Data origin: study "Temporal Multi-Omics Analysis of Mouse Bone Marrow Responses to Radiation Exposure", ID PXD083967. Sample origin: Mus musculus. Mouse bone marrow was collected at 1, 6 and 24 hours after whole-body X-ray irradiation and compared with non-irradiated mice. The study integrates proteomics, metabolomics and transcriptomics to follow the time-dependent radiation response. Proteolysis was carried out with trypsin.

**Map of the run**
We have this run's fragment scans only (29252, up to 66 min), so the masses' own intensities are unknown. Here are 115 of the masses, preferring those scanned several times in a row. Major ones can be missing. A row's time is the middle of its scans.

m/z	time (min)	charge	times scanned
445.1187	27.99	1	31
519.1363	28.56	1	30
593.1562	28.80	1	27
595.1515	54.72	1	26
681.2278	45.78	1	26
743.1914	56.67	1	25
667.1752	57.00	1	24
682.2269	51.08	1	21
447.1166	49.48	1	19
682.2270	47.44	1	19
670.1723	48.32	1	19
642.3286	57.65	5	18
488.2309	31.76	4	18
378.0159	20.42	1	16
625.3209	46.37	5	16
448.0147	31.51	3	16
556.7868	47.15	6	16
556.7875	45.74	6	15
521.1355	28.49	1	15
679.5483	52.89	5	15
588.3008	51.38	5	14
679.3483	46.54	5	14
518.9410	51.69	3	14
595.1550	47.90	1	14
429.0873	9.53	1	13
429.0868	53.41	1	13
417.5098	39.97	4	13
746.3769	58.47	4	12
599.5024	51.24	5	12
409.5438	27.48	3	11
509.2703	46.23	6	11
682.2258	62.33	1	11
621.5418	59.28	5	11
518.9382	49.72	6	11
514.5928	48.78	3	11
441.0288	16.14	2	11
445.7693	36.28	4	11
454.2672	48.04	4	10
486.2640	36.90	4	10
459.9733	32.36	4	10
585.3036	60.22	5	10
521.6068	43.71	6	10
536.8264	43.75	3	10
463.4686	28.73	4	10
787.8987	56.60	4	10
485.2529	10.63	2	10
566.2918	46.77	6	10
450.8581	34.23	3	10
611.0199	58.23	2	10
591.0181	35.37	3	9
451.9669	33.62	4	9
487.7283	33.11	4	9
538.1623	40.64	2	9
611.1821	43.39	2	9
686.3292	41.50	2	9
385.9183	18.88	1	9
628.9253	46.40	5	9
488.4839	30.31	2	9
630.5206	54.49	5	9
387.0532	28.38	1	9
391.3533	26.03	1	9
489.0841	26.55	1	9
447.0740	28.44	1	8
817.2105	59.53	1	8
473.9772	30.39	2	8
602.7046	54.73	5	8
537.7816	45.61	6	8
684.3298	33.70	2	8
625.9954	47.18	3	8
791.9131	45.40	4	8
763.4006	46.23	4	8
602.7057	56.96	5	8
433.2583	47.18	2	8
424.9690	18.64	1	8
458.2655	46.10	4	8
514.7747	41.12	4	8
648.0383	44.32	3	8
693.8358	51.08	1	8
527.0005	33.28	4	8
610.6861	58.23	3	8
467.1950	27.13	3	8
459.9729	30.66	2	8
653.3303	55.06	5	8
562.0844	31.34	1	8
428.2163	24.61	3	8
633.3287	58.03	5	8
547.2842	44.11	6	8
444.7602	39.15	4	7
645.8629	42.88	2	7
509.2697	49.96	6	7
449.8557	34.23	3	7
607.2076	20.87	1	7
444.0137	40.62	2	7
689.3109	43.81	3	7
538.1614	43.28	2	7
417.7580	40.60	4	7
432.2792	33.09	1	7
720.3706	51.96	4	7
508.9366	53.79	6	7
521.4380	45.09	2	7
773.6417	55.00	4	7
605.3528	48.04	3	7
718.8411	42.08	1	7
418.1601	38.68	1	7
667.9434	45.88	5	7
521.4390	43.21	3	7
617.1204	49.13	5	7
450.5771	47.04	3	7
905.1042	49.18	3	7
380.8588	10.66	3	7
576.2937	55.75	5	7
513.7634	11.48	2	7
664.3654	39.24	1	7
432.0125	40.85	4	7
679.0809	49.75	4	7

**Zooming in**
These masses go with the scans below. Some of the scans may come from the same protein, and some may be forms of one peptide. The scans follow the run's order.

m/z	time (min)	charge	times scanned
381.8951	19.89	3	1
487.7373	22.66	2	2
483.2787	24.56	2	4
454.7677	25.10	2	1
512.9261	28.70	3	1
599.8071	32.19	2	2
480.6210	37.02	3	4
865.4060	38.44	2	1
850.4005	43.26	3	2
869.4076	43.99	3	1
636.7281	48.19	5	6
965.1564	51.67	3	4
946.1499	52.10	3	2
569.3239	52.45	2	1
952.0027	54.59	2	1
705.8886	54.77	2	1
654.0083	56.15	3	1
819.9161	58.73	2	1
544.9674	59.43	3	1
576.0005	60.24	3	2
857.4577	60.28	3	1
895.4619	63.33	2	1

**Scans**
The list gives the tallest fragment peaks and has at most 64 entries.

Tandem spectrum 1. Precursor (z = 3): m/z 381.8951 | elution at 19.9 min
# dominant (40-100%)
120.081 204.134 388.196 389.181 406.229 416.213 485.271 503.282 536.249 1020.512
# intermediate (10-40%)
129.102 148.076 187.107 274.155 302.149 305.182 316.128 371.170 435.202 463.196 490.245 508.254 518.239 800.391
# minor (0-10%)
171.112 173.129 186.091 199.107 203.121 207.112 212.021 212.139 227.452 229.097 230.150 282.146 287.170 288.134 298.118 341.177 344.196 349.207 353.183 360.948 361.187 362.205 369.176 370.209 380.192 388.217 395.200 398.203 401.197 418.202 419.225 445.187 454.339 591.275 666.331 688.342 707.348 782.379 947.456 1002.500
Matched peaks: 204.134 y2 +GK | 305.182 y3 +T | 362.205 y4 +G | 419.225 y5 +G | 591.275 y7 +GD | 454.339 b4 | 129.102 y1-H2O | 187.107 y2-NH3 | 287.170 y3-H2O | 344.196 y4-H2O
Proposed sequence: KLVLVGDGGTGK (80%); or something else (20%)

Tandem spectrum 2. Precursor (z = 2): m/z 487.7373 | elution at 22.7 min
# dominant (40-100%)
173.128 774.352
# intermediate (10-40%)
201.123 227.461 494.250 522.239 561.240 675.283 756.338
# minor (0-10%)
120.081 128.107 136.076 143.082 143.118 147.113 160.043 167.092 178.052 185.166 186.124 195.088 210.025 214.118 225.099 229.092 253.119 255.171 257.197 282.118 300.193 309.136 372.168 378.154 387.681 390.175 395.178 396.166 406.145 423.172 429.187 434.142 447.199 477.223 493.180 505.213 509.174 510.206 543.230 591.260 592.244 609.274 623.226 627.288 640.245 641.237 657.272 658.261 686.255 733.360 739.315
Matched peaks: 253.119 y2 +SF | 390.175 y3 +H | 447.199 y4 +G | 561.240 y5 +N | 675.283 y6 +N | 774.352 y7 +V | 387.681 y7^2 | 201.123 b2 +SI | 300.193 b3 +V | 372.168 y3-H2O | 429.187 y4-H2O | 543.230 y5-H2O | 657.272 y6-H2O | 658.261 y6-NH3 | 756.338 y7-H2O | 173.128 a2 | 167.092 int. GH-CO | 186.124 int. VN-CO | 195.088 int. GH | 214.118 int. VN | 225.099 int. HS | 229.092 int. NN | 282.118 int. GHS | 423.172 int. NNGH | 120.081 immonium F
Proposed sequence: SIVNNGHSF (99%)

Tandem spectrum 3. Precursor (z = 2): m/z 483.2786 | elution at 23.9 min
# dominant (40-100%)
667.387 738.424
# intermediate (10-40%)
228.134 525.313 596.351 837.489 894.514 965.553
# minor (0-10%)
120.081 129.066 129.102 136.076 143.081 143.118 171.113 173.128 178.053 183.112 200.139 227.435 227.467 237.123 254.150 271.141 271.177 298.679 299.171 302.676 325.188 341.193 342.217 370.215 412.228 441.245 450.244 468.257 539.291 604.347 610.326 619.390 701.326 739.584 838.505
Matched peaks: 341.193 y2 +H[Carbamidomethyl]K | 525.313 y4 +AL | 596.351 y5 +A | 298.679 y5^2 | 837.489 y7 +IQ | 441.245 b4 | 129.102 y1-H2O | 342.217 a3 | 965.553 prec | 271.141 int. QAA | 450.244 int. AALH[Carbamidomethyl]
Proposed sequence: QIQAALH[Carbamidomethyl]K (30%); or QLQAALH[Carbamidomethyl]K (30%); or something else (40%)
Mass alone cannot separate the I and L versions.

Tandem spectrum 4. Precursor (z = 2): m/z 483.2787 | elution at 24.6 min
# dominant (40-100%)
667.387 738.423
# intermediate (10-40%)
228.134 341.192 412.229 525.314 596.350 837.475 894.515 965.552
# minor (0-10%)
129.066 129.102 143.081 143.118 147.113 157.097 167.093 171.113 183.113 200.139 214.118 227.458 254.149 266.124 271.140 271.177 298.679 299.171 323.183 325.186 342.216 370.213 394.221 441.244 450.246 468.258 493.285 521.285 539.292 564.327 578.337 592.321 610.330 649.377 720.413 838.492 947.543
Matched peaks: 147.113 y1 +K | 341.192 y2 +H[Carbamidomethyl] | 525.314 y4 +AL | 596.350 y5 +A | 298.679 y5^2 | 441.244 b4 | 129.102 y1-H2O | 323.183 y2-H2O | 342.216 a3 | 965.552 prec
Proposed sequence: QIQAALH[Carbamidomethyl]K (45%); or QLQAALH[Carbamidomethyl]K (45%)
Mass alone cannot separate the I and L versions.

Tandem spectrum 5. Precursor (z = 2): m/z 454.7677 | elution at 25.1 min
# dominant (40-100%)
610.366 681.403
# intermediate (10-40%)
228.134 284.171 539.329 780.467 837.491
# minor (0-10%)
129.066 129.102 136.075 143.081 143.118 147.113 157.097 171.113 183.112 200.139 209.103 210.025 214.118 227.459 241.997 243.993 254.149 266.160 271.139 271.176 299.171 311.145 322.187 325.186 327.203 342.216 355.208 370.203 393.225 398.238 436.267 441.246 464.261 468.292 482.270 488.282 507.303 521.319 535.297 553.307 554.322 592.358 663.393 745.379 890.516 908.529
Matched peaks: 147.113 y1 +K | 284.171 y2 +H | 468.292 y4 +AL | 539.329 y5 +A | 780.467 y7 +IQ | 370.203 b3 +QIQ | 441.246 b4 +A | 129.102 y1-H2O | 266.160 y2-H2O | 342.216 a3 | 908.529 prec
Proposed sequence: QIQAALHK (50%); or QLQAALHK (45%)
Mass alone cannot separate the I and L versions.

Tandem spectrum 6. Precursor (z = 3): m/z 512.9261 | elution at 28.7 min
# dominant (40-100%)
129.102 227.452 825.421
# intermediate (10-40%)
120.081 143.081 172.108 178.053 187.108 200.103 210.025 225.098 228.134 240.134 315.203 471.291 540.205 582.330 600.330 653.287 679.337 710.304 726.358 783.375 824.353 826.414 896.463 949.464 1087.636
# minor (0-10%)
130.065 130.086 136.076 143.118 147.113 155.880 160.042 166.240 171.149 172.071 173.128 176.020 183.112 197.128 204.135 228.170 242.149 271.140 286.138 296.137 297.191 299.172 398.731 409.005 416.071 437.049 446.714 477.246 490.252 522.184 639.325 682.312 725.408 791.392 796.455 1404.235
Matched peaks: 187.108 y2 +PA | 315.203 y3 +K | 471.291 y5 +GV | 600.330 y6 +E | 225.098 b2 +SH | 296.137 b3 +A | 540.205 b5 +ED | 653.287 b6 +L | 710.304 b7 +G | 824.353 b8 +N | 297.191 y3-H2O | 582.330 y6-H2O | 682.312 a7 | 286.138 int. DLG
Proposed sequence: SHAEDLGNLEGVKPA (99%)

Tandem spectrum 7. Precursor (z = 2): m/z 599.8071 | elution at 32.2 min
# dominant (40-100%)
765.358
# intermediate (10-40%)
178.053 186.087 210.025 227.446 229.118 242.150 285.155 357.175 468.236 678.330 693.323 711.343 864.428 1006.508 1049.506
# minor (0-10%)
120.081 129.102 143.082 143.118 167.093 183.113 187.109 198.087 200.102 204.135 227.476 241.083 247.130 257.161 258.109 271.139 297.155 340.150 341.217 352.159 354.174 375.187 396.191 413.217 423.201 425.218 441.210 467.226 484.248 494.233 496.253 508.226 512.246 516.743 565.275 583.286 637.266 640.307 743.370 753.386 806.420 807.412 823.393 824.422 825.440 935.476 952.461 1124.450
Matched peaks: 247.130 y2 +EV | 375.187 y3 +Q | 441.210 b6 | 512.246 b7 +A | 583.286 b8 +A | 711.343 b9 +Q | 824.422 b10 +I | 229.118 y2-H2O | 357.175 y3-H2O | 198.087 b3-H2O | 352.159 b5-H2O | 423.201 b6-H2O | 494.233 b7-H2O | 565.275 b8-H2O | 693.323 b9-H2O | 806.420 b10-H2O | 807.412 b10-NH3 | 413.217 a6 | 484.248 a7 | 200.102 int. GAA | 271.139 int. AAQ | 297.155 int. PGAA | 496.253 int. PGAAAQ
Proposed sequence: ASGPGAAAQIQEV (99%)

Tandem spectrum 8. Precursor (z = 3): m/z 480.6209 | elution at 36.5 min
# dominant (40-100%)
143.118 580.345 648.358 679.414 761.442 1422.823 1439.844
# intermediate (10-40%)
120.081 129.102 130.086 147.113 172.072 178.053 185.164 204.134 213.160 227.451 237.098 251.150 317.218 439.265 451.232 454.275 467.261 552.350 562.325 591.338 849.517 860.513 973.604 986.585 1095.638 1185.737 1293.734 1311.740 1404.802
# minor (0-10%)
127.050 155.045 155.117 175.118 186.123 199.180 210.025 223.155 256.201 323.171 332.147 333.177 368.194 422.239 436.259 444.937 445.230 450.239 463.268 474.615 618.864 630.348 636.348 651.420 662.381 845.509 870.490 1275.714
Matched peaks: 147.113 y1 +K | 204.134 y2 +G | 333.177 y3 +E | 1293.734 b14 | 129.102 y1-H2O | 130.086 y1-NH3 | 186.123 y2-H2O | 870.490 y9-NH3 | 127.050 b2-H2O | 323.171 b4-H2O | 422.239 b5-H2O | 1275.714 b14-H2O | 474.615 prec-H2O^3 | 1439.844 prec
Proposed sequence: SGVPVLAVSLALEGK (35%); or something else (65%)

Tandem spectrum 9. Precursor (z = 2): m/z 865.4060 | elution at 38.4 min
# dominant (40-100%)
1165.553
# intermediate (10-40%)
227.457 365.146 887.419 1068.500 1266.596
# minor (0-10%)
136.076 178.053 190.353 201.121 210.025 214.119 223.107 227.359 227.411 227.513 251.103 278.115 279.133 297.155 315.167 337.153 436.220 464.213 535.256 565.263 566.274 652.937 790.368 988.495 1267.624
Matched peaks: 279.133 y2 +PY | 1068.500 y9 | 1165.553 y10 +P | 1266.596 y11 +T | 251.103 b2 +SY | 365.146 b3 +N | 464.213 b4 +V | 565.263 b5 +T | 223.107 a2 | 337.153 a3 | 436.220 a4 | 214.119 int. NV | 278.115 int. YN | 297.155 int. NVT-H2O | 315.167 int. NVT | 136.076 immonium Y
Proposed sequence: SYNVTPPPIEESHPY (90%)

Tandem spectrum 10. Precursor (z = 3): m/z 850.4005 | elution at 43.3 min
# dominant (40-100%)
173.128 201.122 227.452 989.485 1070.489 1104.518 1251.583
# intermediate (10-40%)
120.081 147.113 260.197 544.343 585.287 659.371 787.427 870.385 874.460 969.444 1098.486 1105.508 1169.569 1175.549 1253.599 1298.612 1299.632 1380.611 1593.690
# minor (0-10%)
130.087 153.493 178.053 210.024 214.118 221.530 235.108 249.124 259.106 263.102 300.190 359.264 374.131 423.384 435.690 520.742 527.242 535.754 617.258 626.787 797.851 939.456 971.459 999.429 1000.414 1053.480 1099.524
Matched peaks: 147.113 y1 +K | 260.197 y2 +L | 359.264 y3 +V | 544.343 y5 +NA | 659.371 y6 +D | 787.427 y7 +Q | 874.460 y8 +S | 989.485 y9 +D | 1104.518 y10 +D | 1251.583 y11 +F | 1380.611 y12 +E | 201.122 b2 +SI | 300.190 b3 +V | 1070.489 b10 | 535.754 b10^2 | 1169.569 b11 +V | 585.287 b11^2 | 1298.612 b12 +E | 130.087 y1-NH3 | 1053.480 b10-NH3 | 527.242 b10-NH3^2 | 173.128 a2 | 214.118 int. VN | 235.108 int. SF | 263.102 int. FD | 120.081 immonium F
Proposed sequence: SIVNNGHSFNVEFDDSQDNAVLK (99%)

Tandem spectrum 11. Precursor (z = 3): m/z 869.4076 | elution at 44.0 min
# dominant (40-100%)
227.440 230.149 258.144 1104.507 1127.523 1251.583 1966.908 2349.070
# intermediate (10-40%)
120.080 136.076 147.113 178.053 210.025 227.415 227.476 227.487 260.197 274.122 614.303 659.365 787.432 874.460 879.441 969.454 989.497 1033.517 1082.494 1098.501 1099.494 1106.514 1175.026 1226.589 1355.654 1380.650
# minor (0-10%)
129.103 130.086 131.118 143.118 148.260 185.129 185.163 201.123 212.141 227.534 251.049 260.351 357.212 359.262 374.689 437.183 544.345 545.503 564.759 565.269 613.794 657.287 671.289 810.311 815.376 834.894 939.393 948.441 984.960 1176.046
Against scan 10, this peptide measures about 57.02 Da heavier. Shared peaks include that scan's y3, y5, y6, y7, y8, y9, y10 and y11. Moved by the same mass, divided by the ion's charge: scan 10's b2 to 258.144, b3 to 357.212, b10 to 1127.523, b11 to 1226.589, b11^2 to 613.794.
Matched peaks: 147.113 y1 +K | 260.197 y2 +L | 359.262 y3 +V | 544.345 y5 +NA | 659.365 y6 +D | 787.432 y7 +Q | 874.460 y8 +S | 989.497 y9 +D | 1104.507 y10 +D | 1251.583 y11 +F | 2349.070 y21 | 1175.026 y21^2 | 258.144 b2 +[Carbamidomethyl]-SI | 357.212 b3 +V | 1127.523 b10 | 1226.589 b11 +V | 613.794 b11^2 | 1355.654 b12 +E | 129.103 y1-H2O | 130.086 y1-NH3 | 230.149 a2 | 120.080 immonium F
Proposed sequence: [Carbamidomethyl]-SIVNNGHSFNVEFDDSQDNAVLK (55%); or something else (45%)

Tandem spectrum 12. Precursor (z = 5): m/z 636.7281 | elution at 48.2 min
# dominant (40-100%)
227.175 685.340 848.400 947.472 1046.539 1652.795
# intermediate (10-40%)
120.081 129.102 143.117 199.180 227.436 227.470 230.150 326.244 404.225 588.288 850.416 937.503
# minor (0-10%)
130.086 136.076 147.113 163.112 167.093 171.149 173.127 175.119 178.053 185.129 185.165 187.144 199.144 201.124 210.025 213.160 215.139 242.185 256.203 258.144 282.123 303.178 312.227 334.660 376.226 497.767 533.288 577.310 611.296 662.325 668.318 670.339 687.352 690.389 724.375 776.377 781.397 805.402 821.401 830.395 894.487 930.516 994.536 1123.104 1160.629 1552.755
Matched peaks: 175.119 y1 +R | 303.178 y2 +Q | 215.139 b2 +IT | 937.503 b9 | 994.536 b10 +G | 497.767 y8-H2O^2 | 1160.629 b12-H2O | 187.144 a2 | 136.076 immonium Y
Proposed sequence: ITTIQGPEPGALQ[Deamidated]EYEQVLVSTREHVQR (10%); or ITTIQGPEPGALQEYEQ[Deamidated]VLVSTREHVQR (10%); or ITTIQGPEPGALQEYEQVLVSTREHVQR with an M+1 precursor (5%); or something else (75%)
Deamidation and a 13C precursor both add about 1 Da.

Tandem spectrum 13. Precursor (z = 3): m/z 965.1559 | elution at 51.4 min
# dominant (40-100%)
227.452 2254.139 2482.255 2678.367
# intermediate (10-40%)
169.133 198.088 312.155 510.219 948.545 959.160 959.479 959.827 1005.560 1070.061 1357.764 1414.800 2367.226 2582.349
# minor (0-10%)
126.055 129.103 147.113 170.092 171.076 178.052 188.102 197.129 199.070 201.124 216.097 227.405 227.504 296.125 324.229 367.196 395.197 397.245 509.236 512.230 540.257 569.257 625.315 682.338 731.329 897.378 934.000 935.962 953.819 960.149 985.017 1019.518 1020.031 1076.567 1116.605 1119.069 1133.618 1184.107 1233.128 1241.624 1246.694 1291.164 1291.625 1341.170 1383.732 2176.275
Matched peaks: 147.113 y1 +K | 569.257 y4 +SYD[Carbamidomethyl] | 682.338 y5 +I | 1005.560 y8 +PLL | 1133.618 y9 +Q | 1246.694 y10 +L | 1414.800 y12 +PA | 1019.518 y18^2 | 1070.061 y19^2 +T | 2254.139 y20 +D | 2367.226 y21 +I | 1184.107 y21^2 | 2482.255 y22 +D | 1241.624 y22^2 | 1291.164 y23^2 +V | 2678.367 y24 +P | 216.097 b2 +QS | 129.103 y1-H2O | 1116.605 y9-NH3 | 1119.069 y20-NH3^2 | 1233.128 y22-NH3^2 | 198.088 b2-H2O | 199.070 b2-NH3 | 296.125 b3-NH3 | 395.197 b4-NH3 | 509.236 b5-H2O | 510.219 b5-NH3 | 731.329 b14-H2O^2 | 935.962 b18-H2O^2 | 188.102 a2 | 959.160 prec-H2O^3 | 959.479 prec-NH3^3 | 169.133 int. PV-CO | 197.129 int. PV | 201.124 int. IS | 312.155 int. PVD | 324.229 int. PLL
Proposed sequence: QSPVDIDTATAQHDPALQPLLISYD[Carbamidomethyl]K (70%); or something else (30%)

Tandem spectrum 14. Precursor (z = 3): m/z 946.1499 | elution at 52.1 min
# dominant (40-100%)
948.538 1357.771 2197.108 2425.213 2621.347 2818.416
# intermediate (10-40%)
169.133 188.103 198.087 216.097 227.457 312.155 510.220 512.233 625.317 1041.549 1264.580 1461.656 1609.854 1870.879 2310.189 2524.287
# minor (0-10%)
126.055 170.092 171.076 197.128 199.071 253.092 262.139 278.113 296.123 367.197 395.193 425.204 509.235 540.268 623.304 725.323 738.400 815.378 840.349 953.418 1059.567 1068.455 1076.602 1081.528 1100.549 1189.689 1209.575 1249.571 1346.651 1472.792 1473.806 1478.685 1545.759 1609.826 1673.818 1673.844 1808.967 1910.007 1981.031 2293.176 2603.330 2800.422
Matched peaks: 262.139 y2 +DK | 425.204 y3 +Y | 512.233 y4 +S | 625.317 y5 +I | 738.400 y6 +L | 948.538 y8 +PL | 1076.602 y9 +Q | 1189.689 y10 +L | 1357.771 y12 +PA | 1472.792 y13 +D | 1609.854 y14 +H | 1808.967 y16 +AQ | 1910.007 y17 +T | 1981.031 y18 +A | 1041.549 y19^2 +T | 2197.108 y20 +D | 2310.189 y21 +I | 2425.213 y22 +D | 2524.287 y23 +V | 2621.347 y24 +P | 216.097 b2 +QS | 1059.567 y9-NH3 | 2293.176 y21-NH3 | 2603.330 y24-H2O | 198.087 b2-H2O | 199.071 b2-NH3 | 296.123 b3-NH3 | 395.193 b4-NH3 | 509.235 b5-H2O | 510.220 b5-NH3 | 623.304 b6-NH3 | 1209.575 b12-H2O | 1461.656 b14-H2O | 815.378 b16-H2O^2 | 1870.879 b18-H2O | 188.103 a2 | 169.133 int. PV-CO | 197.128 int. PV | 253.092 int. HD | 312.155 int. PVD | 540.268 int. PVDID | 1473.806 y13+i
Proposed sequence: QSPVDIDTATAQHDPALQPLLISYDK (99%)

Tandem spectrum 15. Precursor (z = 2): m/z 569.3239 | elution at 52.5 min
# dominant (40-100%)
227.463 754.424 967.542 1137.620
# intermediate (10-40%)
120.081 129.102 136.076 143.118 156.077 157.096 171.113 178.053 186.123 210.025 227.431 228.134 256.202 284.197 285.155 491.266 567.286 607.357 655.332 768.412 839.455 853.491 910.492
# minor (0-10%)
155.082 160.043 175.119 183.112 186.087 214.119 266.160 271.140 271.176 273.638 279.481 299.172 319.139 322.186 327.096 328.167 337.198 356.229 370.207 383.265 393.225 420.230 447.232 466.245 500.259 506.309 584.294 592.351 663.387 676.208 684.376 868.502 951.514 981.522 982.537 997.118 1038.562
Matched peaks: 175.119 y1 +R | 322.186 y2 +F | 393.225 y3 +A | 506.309 y4 +L | 607.357 y5 +T | 754.424 y6 +F | 853.491 y7 +V | 967.542 y8 +N | 1038.562 y9 +A | 171.113 b2 +VA | 285.155 b3 +N | 143.118 a2 | 120.081 immonium F
Proposed sequence: VANVFTLAFR (99%)

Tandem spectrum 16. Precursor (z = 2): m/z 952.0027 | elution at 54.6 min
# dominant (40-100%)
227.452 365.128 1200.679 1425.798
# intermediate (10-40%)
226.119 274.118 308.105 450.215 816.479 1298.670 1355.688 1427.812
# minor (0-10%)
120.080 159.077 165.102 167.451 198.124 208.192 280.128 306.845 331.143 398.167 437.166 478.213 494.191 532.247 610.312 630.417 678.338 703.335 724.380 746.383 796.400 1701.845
Matched peaks: 630.417 y6 | 816.479 y8 +GE | 1200.679 y12 | 1425.798 y14 +PQ | 308.105 b2 +FC[Carbamidomethyl] | 365.128 b3 +G | 478.213 b4 +L | 703.335 b6 +PQ | 450.215 a4 | 159.077 int. GT | 198.124 int. PQ-CO | 226.119 int. PQ | 331.143 int. C[Carbamidomethyl]GL | 120.080 immonium F
Proposed sequence: FC[Carbamidomethyl]GLPQPSTVGELGTVLK (90%)

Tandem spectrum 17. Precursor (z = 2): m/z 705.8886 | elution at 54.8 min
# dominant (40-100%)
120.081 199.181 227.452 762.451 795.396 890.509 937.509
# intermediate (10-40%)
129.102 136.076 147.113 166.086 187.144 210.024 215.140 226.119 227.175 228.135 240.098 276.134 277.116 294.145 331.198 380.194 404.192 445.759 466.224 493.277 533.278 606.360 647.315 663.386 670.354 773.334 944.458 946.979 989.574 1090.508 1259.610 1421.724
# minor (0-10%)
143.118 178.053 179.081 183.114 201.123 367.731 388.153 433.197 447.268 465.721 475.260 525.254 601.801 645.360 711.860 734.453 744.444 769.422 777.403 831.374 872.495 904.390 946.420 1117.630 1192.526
Matched peaks: 166.086 y1 +F | 294.145 y2 +Q | 380.194 b3 +ELH | 493.277 b4 +L | 606.360 b5 +L | 663.386 b6 +G | 762.451 b7 +V | 890.509 b8 +Q | 445.759 b8^2 | 989.574 b9 +V | 1117.630 b10 +Q | 276.134 y2-H2O | 277.116 y2-NH3 | 404.192 y3-H2O | 744.444 b7-H2O | 872.495 b8-H2O | 215.140 a2 | 734.453 a7 | 120.081 immonium F
Proposed sequence: ELHLLGVQVQQF (99%)

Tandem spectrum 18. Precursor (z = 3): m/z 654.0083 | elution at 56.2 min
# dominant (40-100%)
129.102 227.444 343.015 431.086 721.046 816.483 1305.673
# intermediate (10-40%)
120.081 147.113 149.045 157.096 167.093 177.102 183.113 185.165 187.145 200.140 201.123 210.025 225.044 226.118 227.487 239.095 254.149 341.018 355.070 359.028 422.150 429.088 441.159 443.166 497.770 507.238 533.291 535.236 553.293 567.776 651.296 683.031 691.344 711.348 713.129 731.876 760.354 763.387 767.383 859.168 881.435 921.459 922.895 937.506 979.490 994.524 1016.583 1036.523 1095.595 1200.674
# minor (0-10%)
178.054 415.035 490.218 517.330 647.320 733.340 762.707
Matched peaks: 147.113 y1 +K | 517.330 y5 | 816.483 y8 +GEL | 1016.583 y10 +TV | 1200.674 y12 +PS | 422.150 b3 +[Carbamidomethyl]-FC[Carbamidomethyl]G | 535.236 b4 +L | 760.354 b6 +PQ | 129.102 y1-H2O | 177.102 a1 | 507.238 a4 | 120.081 immonium F
Proposed sequence: [Carbamidomethyl]-FC[Carbamidomethyl]GLPQPSTVGELGTVLK (40%); or something else (60%)

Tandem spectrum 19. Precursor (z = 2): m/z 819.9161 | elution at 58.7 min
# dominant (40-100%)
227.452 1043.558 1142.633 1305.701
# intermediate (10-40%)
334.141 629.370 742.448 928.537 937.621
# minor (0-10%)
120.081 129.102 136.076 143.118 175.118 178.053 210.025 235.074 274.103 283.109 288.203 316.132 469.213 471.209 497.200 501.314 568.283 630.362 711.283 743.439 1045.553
Matched peaks: 175.118 y1 +R | 288.203 y2 +L | 501.314 y4 +NV | 629.370 y5 +Q | 742.448 y6 +I | 928.537 y7 +W | 1043.558 y8 +D | 1142.633 y9 +V | 1305.701 y10 +Y | 334.141 b3 +VSM[Oxidation] | 497.200 b4 +Y | 316.132 b3-H2O | 469.213 a4 | 235.074 int. SM[Oxidation] | 136.076 immonium Y
Proposed sequence: VSM[Oxidation]YVDWIQNVLR (99%)

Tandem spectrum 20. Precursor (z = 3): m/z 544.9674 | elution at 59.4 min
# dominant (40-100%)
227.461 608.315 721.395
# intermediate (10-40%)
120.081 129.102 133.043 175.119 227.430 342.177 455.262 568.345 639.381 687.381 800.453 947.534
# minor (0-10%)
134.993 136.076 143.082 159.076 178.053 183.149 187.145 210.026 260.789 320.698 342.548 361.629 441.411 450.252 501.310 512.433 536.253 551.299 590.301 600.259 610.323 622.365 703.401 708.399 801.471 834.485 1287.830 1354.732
Matched peaks: 175.119 y1 +R | 450.252 y3 +QF | 551.299 y4 +T | 608.315 y5 +G | 721.395 y6 +I | 834.485 y7 +L | 342.177 b3 +[Carbamidomethyl]-VGQ | 455.262 b4 +L | 568.345 b5 +L | 639.381 b6 +A | 590.301 y5-H2O | 129.102 a1 | 159.076 int. GT | 120.081 immonium F | 133.043 immonium C(cam)
Proposed sequence: [Carbamidomethyl]-VGQLLAC[Carbamidomethyl]LIGTQFR (75%); or something else (25%)

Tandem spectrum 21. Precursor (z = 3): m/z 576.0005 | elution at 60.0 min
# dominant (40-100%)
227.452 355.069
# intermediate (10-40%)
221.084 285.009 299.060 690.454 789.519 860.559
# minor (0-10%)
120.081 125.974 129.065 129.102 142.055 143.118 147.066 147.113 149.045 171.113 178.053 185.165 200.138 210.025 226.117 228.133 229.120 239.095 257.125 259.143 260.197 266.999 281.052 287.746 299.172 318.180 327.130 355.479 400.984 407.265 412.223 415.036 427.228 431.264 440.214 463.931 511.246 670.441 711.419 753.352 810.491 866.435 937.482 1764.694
Matched peaks: 147.113 y1 +K | 260.197 y2 +L | 407.265 y3 +F | 690.454 y6 +LGI | 789.519 y7 +V | 860.559 y8 +A | 171.113 b2 +AV | 299.172 b3 +Q | 427.228 b4 +Q | 753.352 b7 +PD[Carbamidomethyl]G | 866.435 b8 +L | 129.102 y1-H2O | 143.118 a2 | 318.180 int. GIF | 327.130 int. PD[Carbamidomethyl]G | 431.264 int. LGIF | 440.214 int. PD[Carbamidomethyl]GL | 120.081 immonium F
Proposed sequence: AVQQPD[Carbamidomethyl]GLAVLGIFLK (70%); or something else (30%)

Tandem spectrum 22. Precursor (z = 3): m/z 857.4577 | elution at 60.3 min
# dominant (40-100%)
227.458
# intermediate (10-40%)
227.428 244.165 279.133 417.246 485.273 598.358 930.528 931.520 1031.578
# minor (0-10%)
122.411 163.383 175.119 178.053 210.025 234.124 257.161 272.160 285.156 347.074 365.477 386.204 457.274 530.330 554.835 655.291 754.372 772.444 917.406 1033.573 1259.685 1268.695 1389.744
Matched peaks: 175.119 y1 +R | 417.246 y3 +LE | 530.330 y4 +L | 930.528 y8 | 1031.578 y9 +T | 1259.685 y11 +DL | 272.160 b2 +[Carbamidomethyl]-TI | 386.204 b4 +GG | 485.273 b5 +V | 598.358 b6 +I | 244.165 a2 | 655.291 int. PELAED
Proposed sequence: [Carbamidomethyl]-TIGGVISSPELAEDLTGTEILLER (40%); or something else (60%)

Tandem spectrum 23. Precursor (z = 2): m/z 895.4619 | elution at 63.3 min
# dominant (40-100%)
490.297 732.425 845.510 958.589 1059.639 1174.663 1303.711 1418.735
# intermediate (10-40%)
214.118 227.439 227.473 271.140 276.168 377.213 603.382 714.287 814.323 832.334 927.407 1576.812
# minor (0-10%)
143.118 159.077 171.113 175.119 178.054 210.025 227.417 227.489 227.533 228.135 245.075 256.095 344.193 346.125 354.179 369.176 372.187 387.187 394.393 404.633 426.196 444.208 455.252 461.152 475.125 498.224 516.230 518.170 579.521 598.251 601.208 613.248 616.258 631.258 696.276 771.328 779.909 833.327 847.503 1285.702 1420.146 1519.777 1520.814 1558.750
Matched peaks: 175.119 y1 +R | 276.168 y2 +T | 377.213 y3 +T | 490.297 y4 +L | 603.382 y5 +I | 732.425 y6 +E | 845.510 y7 +I | 958.589 y8 +L | 1059.639 y9 +T | 1174.663 y10 +D | 1303.711 y11 +E | 1418.735 y12 +D | 1519.777 y13 +T | 1576.812 y14 +G | 214.118 b2 +[Carbamyl]-GL | 271.140 b3 +G | 372.187 b4 +T | 616.258 b6 +DE | 832.334 b8 +DT | 1285.702 y11-H2O | 354.179 b4-H2O | 598.251 b6-H2O | 814.323 b8-H2O | 927.407 b9-H2O | 344.193 a4 | 143.118 int. LG-CO | 159.077 int. GT | 171.113 int. LG | 245.075 int. DE | 346.125 int. TDE | 387.187 int. LGTD | 461.152 int. TDED
Proposed sequence: [Carbamyl]-GLGTDEDTLIEILTTR (80%); or something else (20%)

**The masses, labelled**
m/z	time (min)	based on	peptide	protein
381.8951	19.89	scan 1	KLVLVGDGGTGK (uncertain)	Ran, if the peptide is right
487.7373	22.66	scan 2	SIVNNGHSF	Ca2
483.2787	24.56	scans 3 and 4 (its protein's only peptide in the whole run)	QIQAALH[Carbamidomethyl]K (I or L uncertain)	Rimbp3 (rests on one peptide)
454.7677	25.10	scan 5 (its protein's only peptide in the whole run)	QIQAALHK (I or L uncertain)	Rimbp3 (rests on one peptide)
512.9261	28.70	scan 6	SHAEDLGNLEGVKPA	Slc4a1
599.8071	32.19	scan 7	ASGPGAAAQIQEV	Slc4a1
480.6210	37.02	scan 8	SGVPVLAVSLALEGK (only a guess)	-
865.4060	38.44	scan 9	SYNVTPPPIEESHPY	Bpgm
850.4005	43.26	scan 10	SIVNNGHSFNVEFDDSQDNAVLK	Ca2
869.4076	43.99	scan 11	[Carbamidomethyl]-SIVNNGHSFNVEFDDSQDNAVLK (uncertain)	Ca2, if the peptide is right
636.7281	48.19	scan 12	ITTIQGPEPGALQ[Deamidated]EYEQVLVSTREHVQR (only a guess)	Ank1, if the peptide is right
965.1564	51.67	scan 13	QSPVDIDTATAQHDPALQPLLISYD[Carbamidomethyl]K (uncertain)	Ca2, if the peptide is right
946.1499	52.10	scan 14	QSPVDIDTATAQHDPALQPLLISYDK	Ca2
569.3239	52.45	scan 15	VANVFTLAFR	Epx
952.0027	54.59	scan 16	FC[Carbamidomethyl]GLPQPSTVGELGTVLK	Mpo
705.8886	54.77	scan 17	ELHLLGVQVQQF	Sptb
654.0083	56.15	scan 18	[Carbamidomethyl]-FC[Carbamidomethyl]GLPQPSTVGELGTVLK (only a guess)	Mpo, if the peptide is right
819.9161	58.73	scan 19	VSM[Oxidation]YVDWIQNVLR	Prtn3
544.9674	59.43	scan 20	[Carbamidomethyl]-VGQLLAC[Carbamidomethyl]LIGTQFR (uncertain)	Mpo, if the peptide is right
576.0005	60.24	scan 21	AVQQPD[Carbamidomethyl]GLAVLGIFLK (uncertain)	Ca2, if the peptide is right
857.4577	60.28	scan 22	[Carbamidomethyl]-TIGGVISSPELAEDLTGTEILLER (only a guess)	Spta1, if the peptide is right
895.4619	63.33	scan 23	[Carbamyl]-GLGTDEDTLIEILTTR (uncertain)	Anxa1, if the peptide is right

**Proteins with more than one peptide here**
- Scans 2, 10 and 14: 3 peptides of Carbonic anhydrase 2 (Ca2, P00920). These scans cover residues 28-53 and 58-80 of its 260 residues. Scans 11, 13 and 21 may belong here too.
- Scans 6 and 7: 2 peptides of Band 3 anion transport protein (Slc4a1, P04919). These scans cover residues 176-190 and 762-774 of its 929 residues.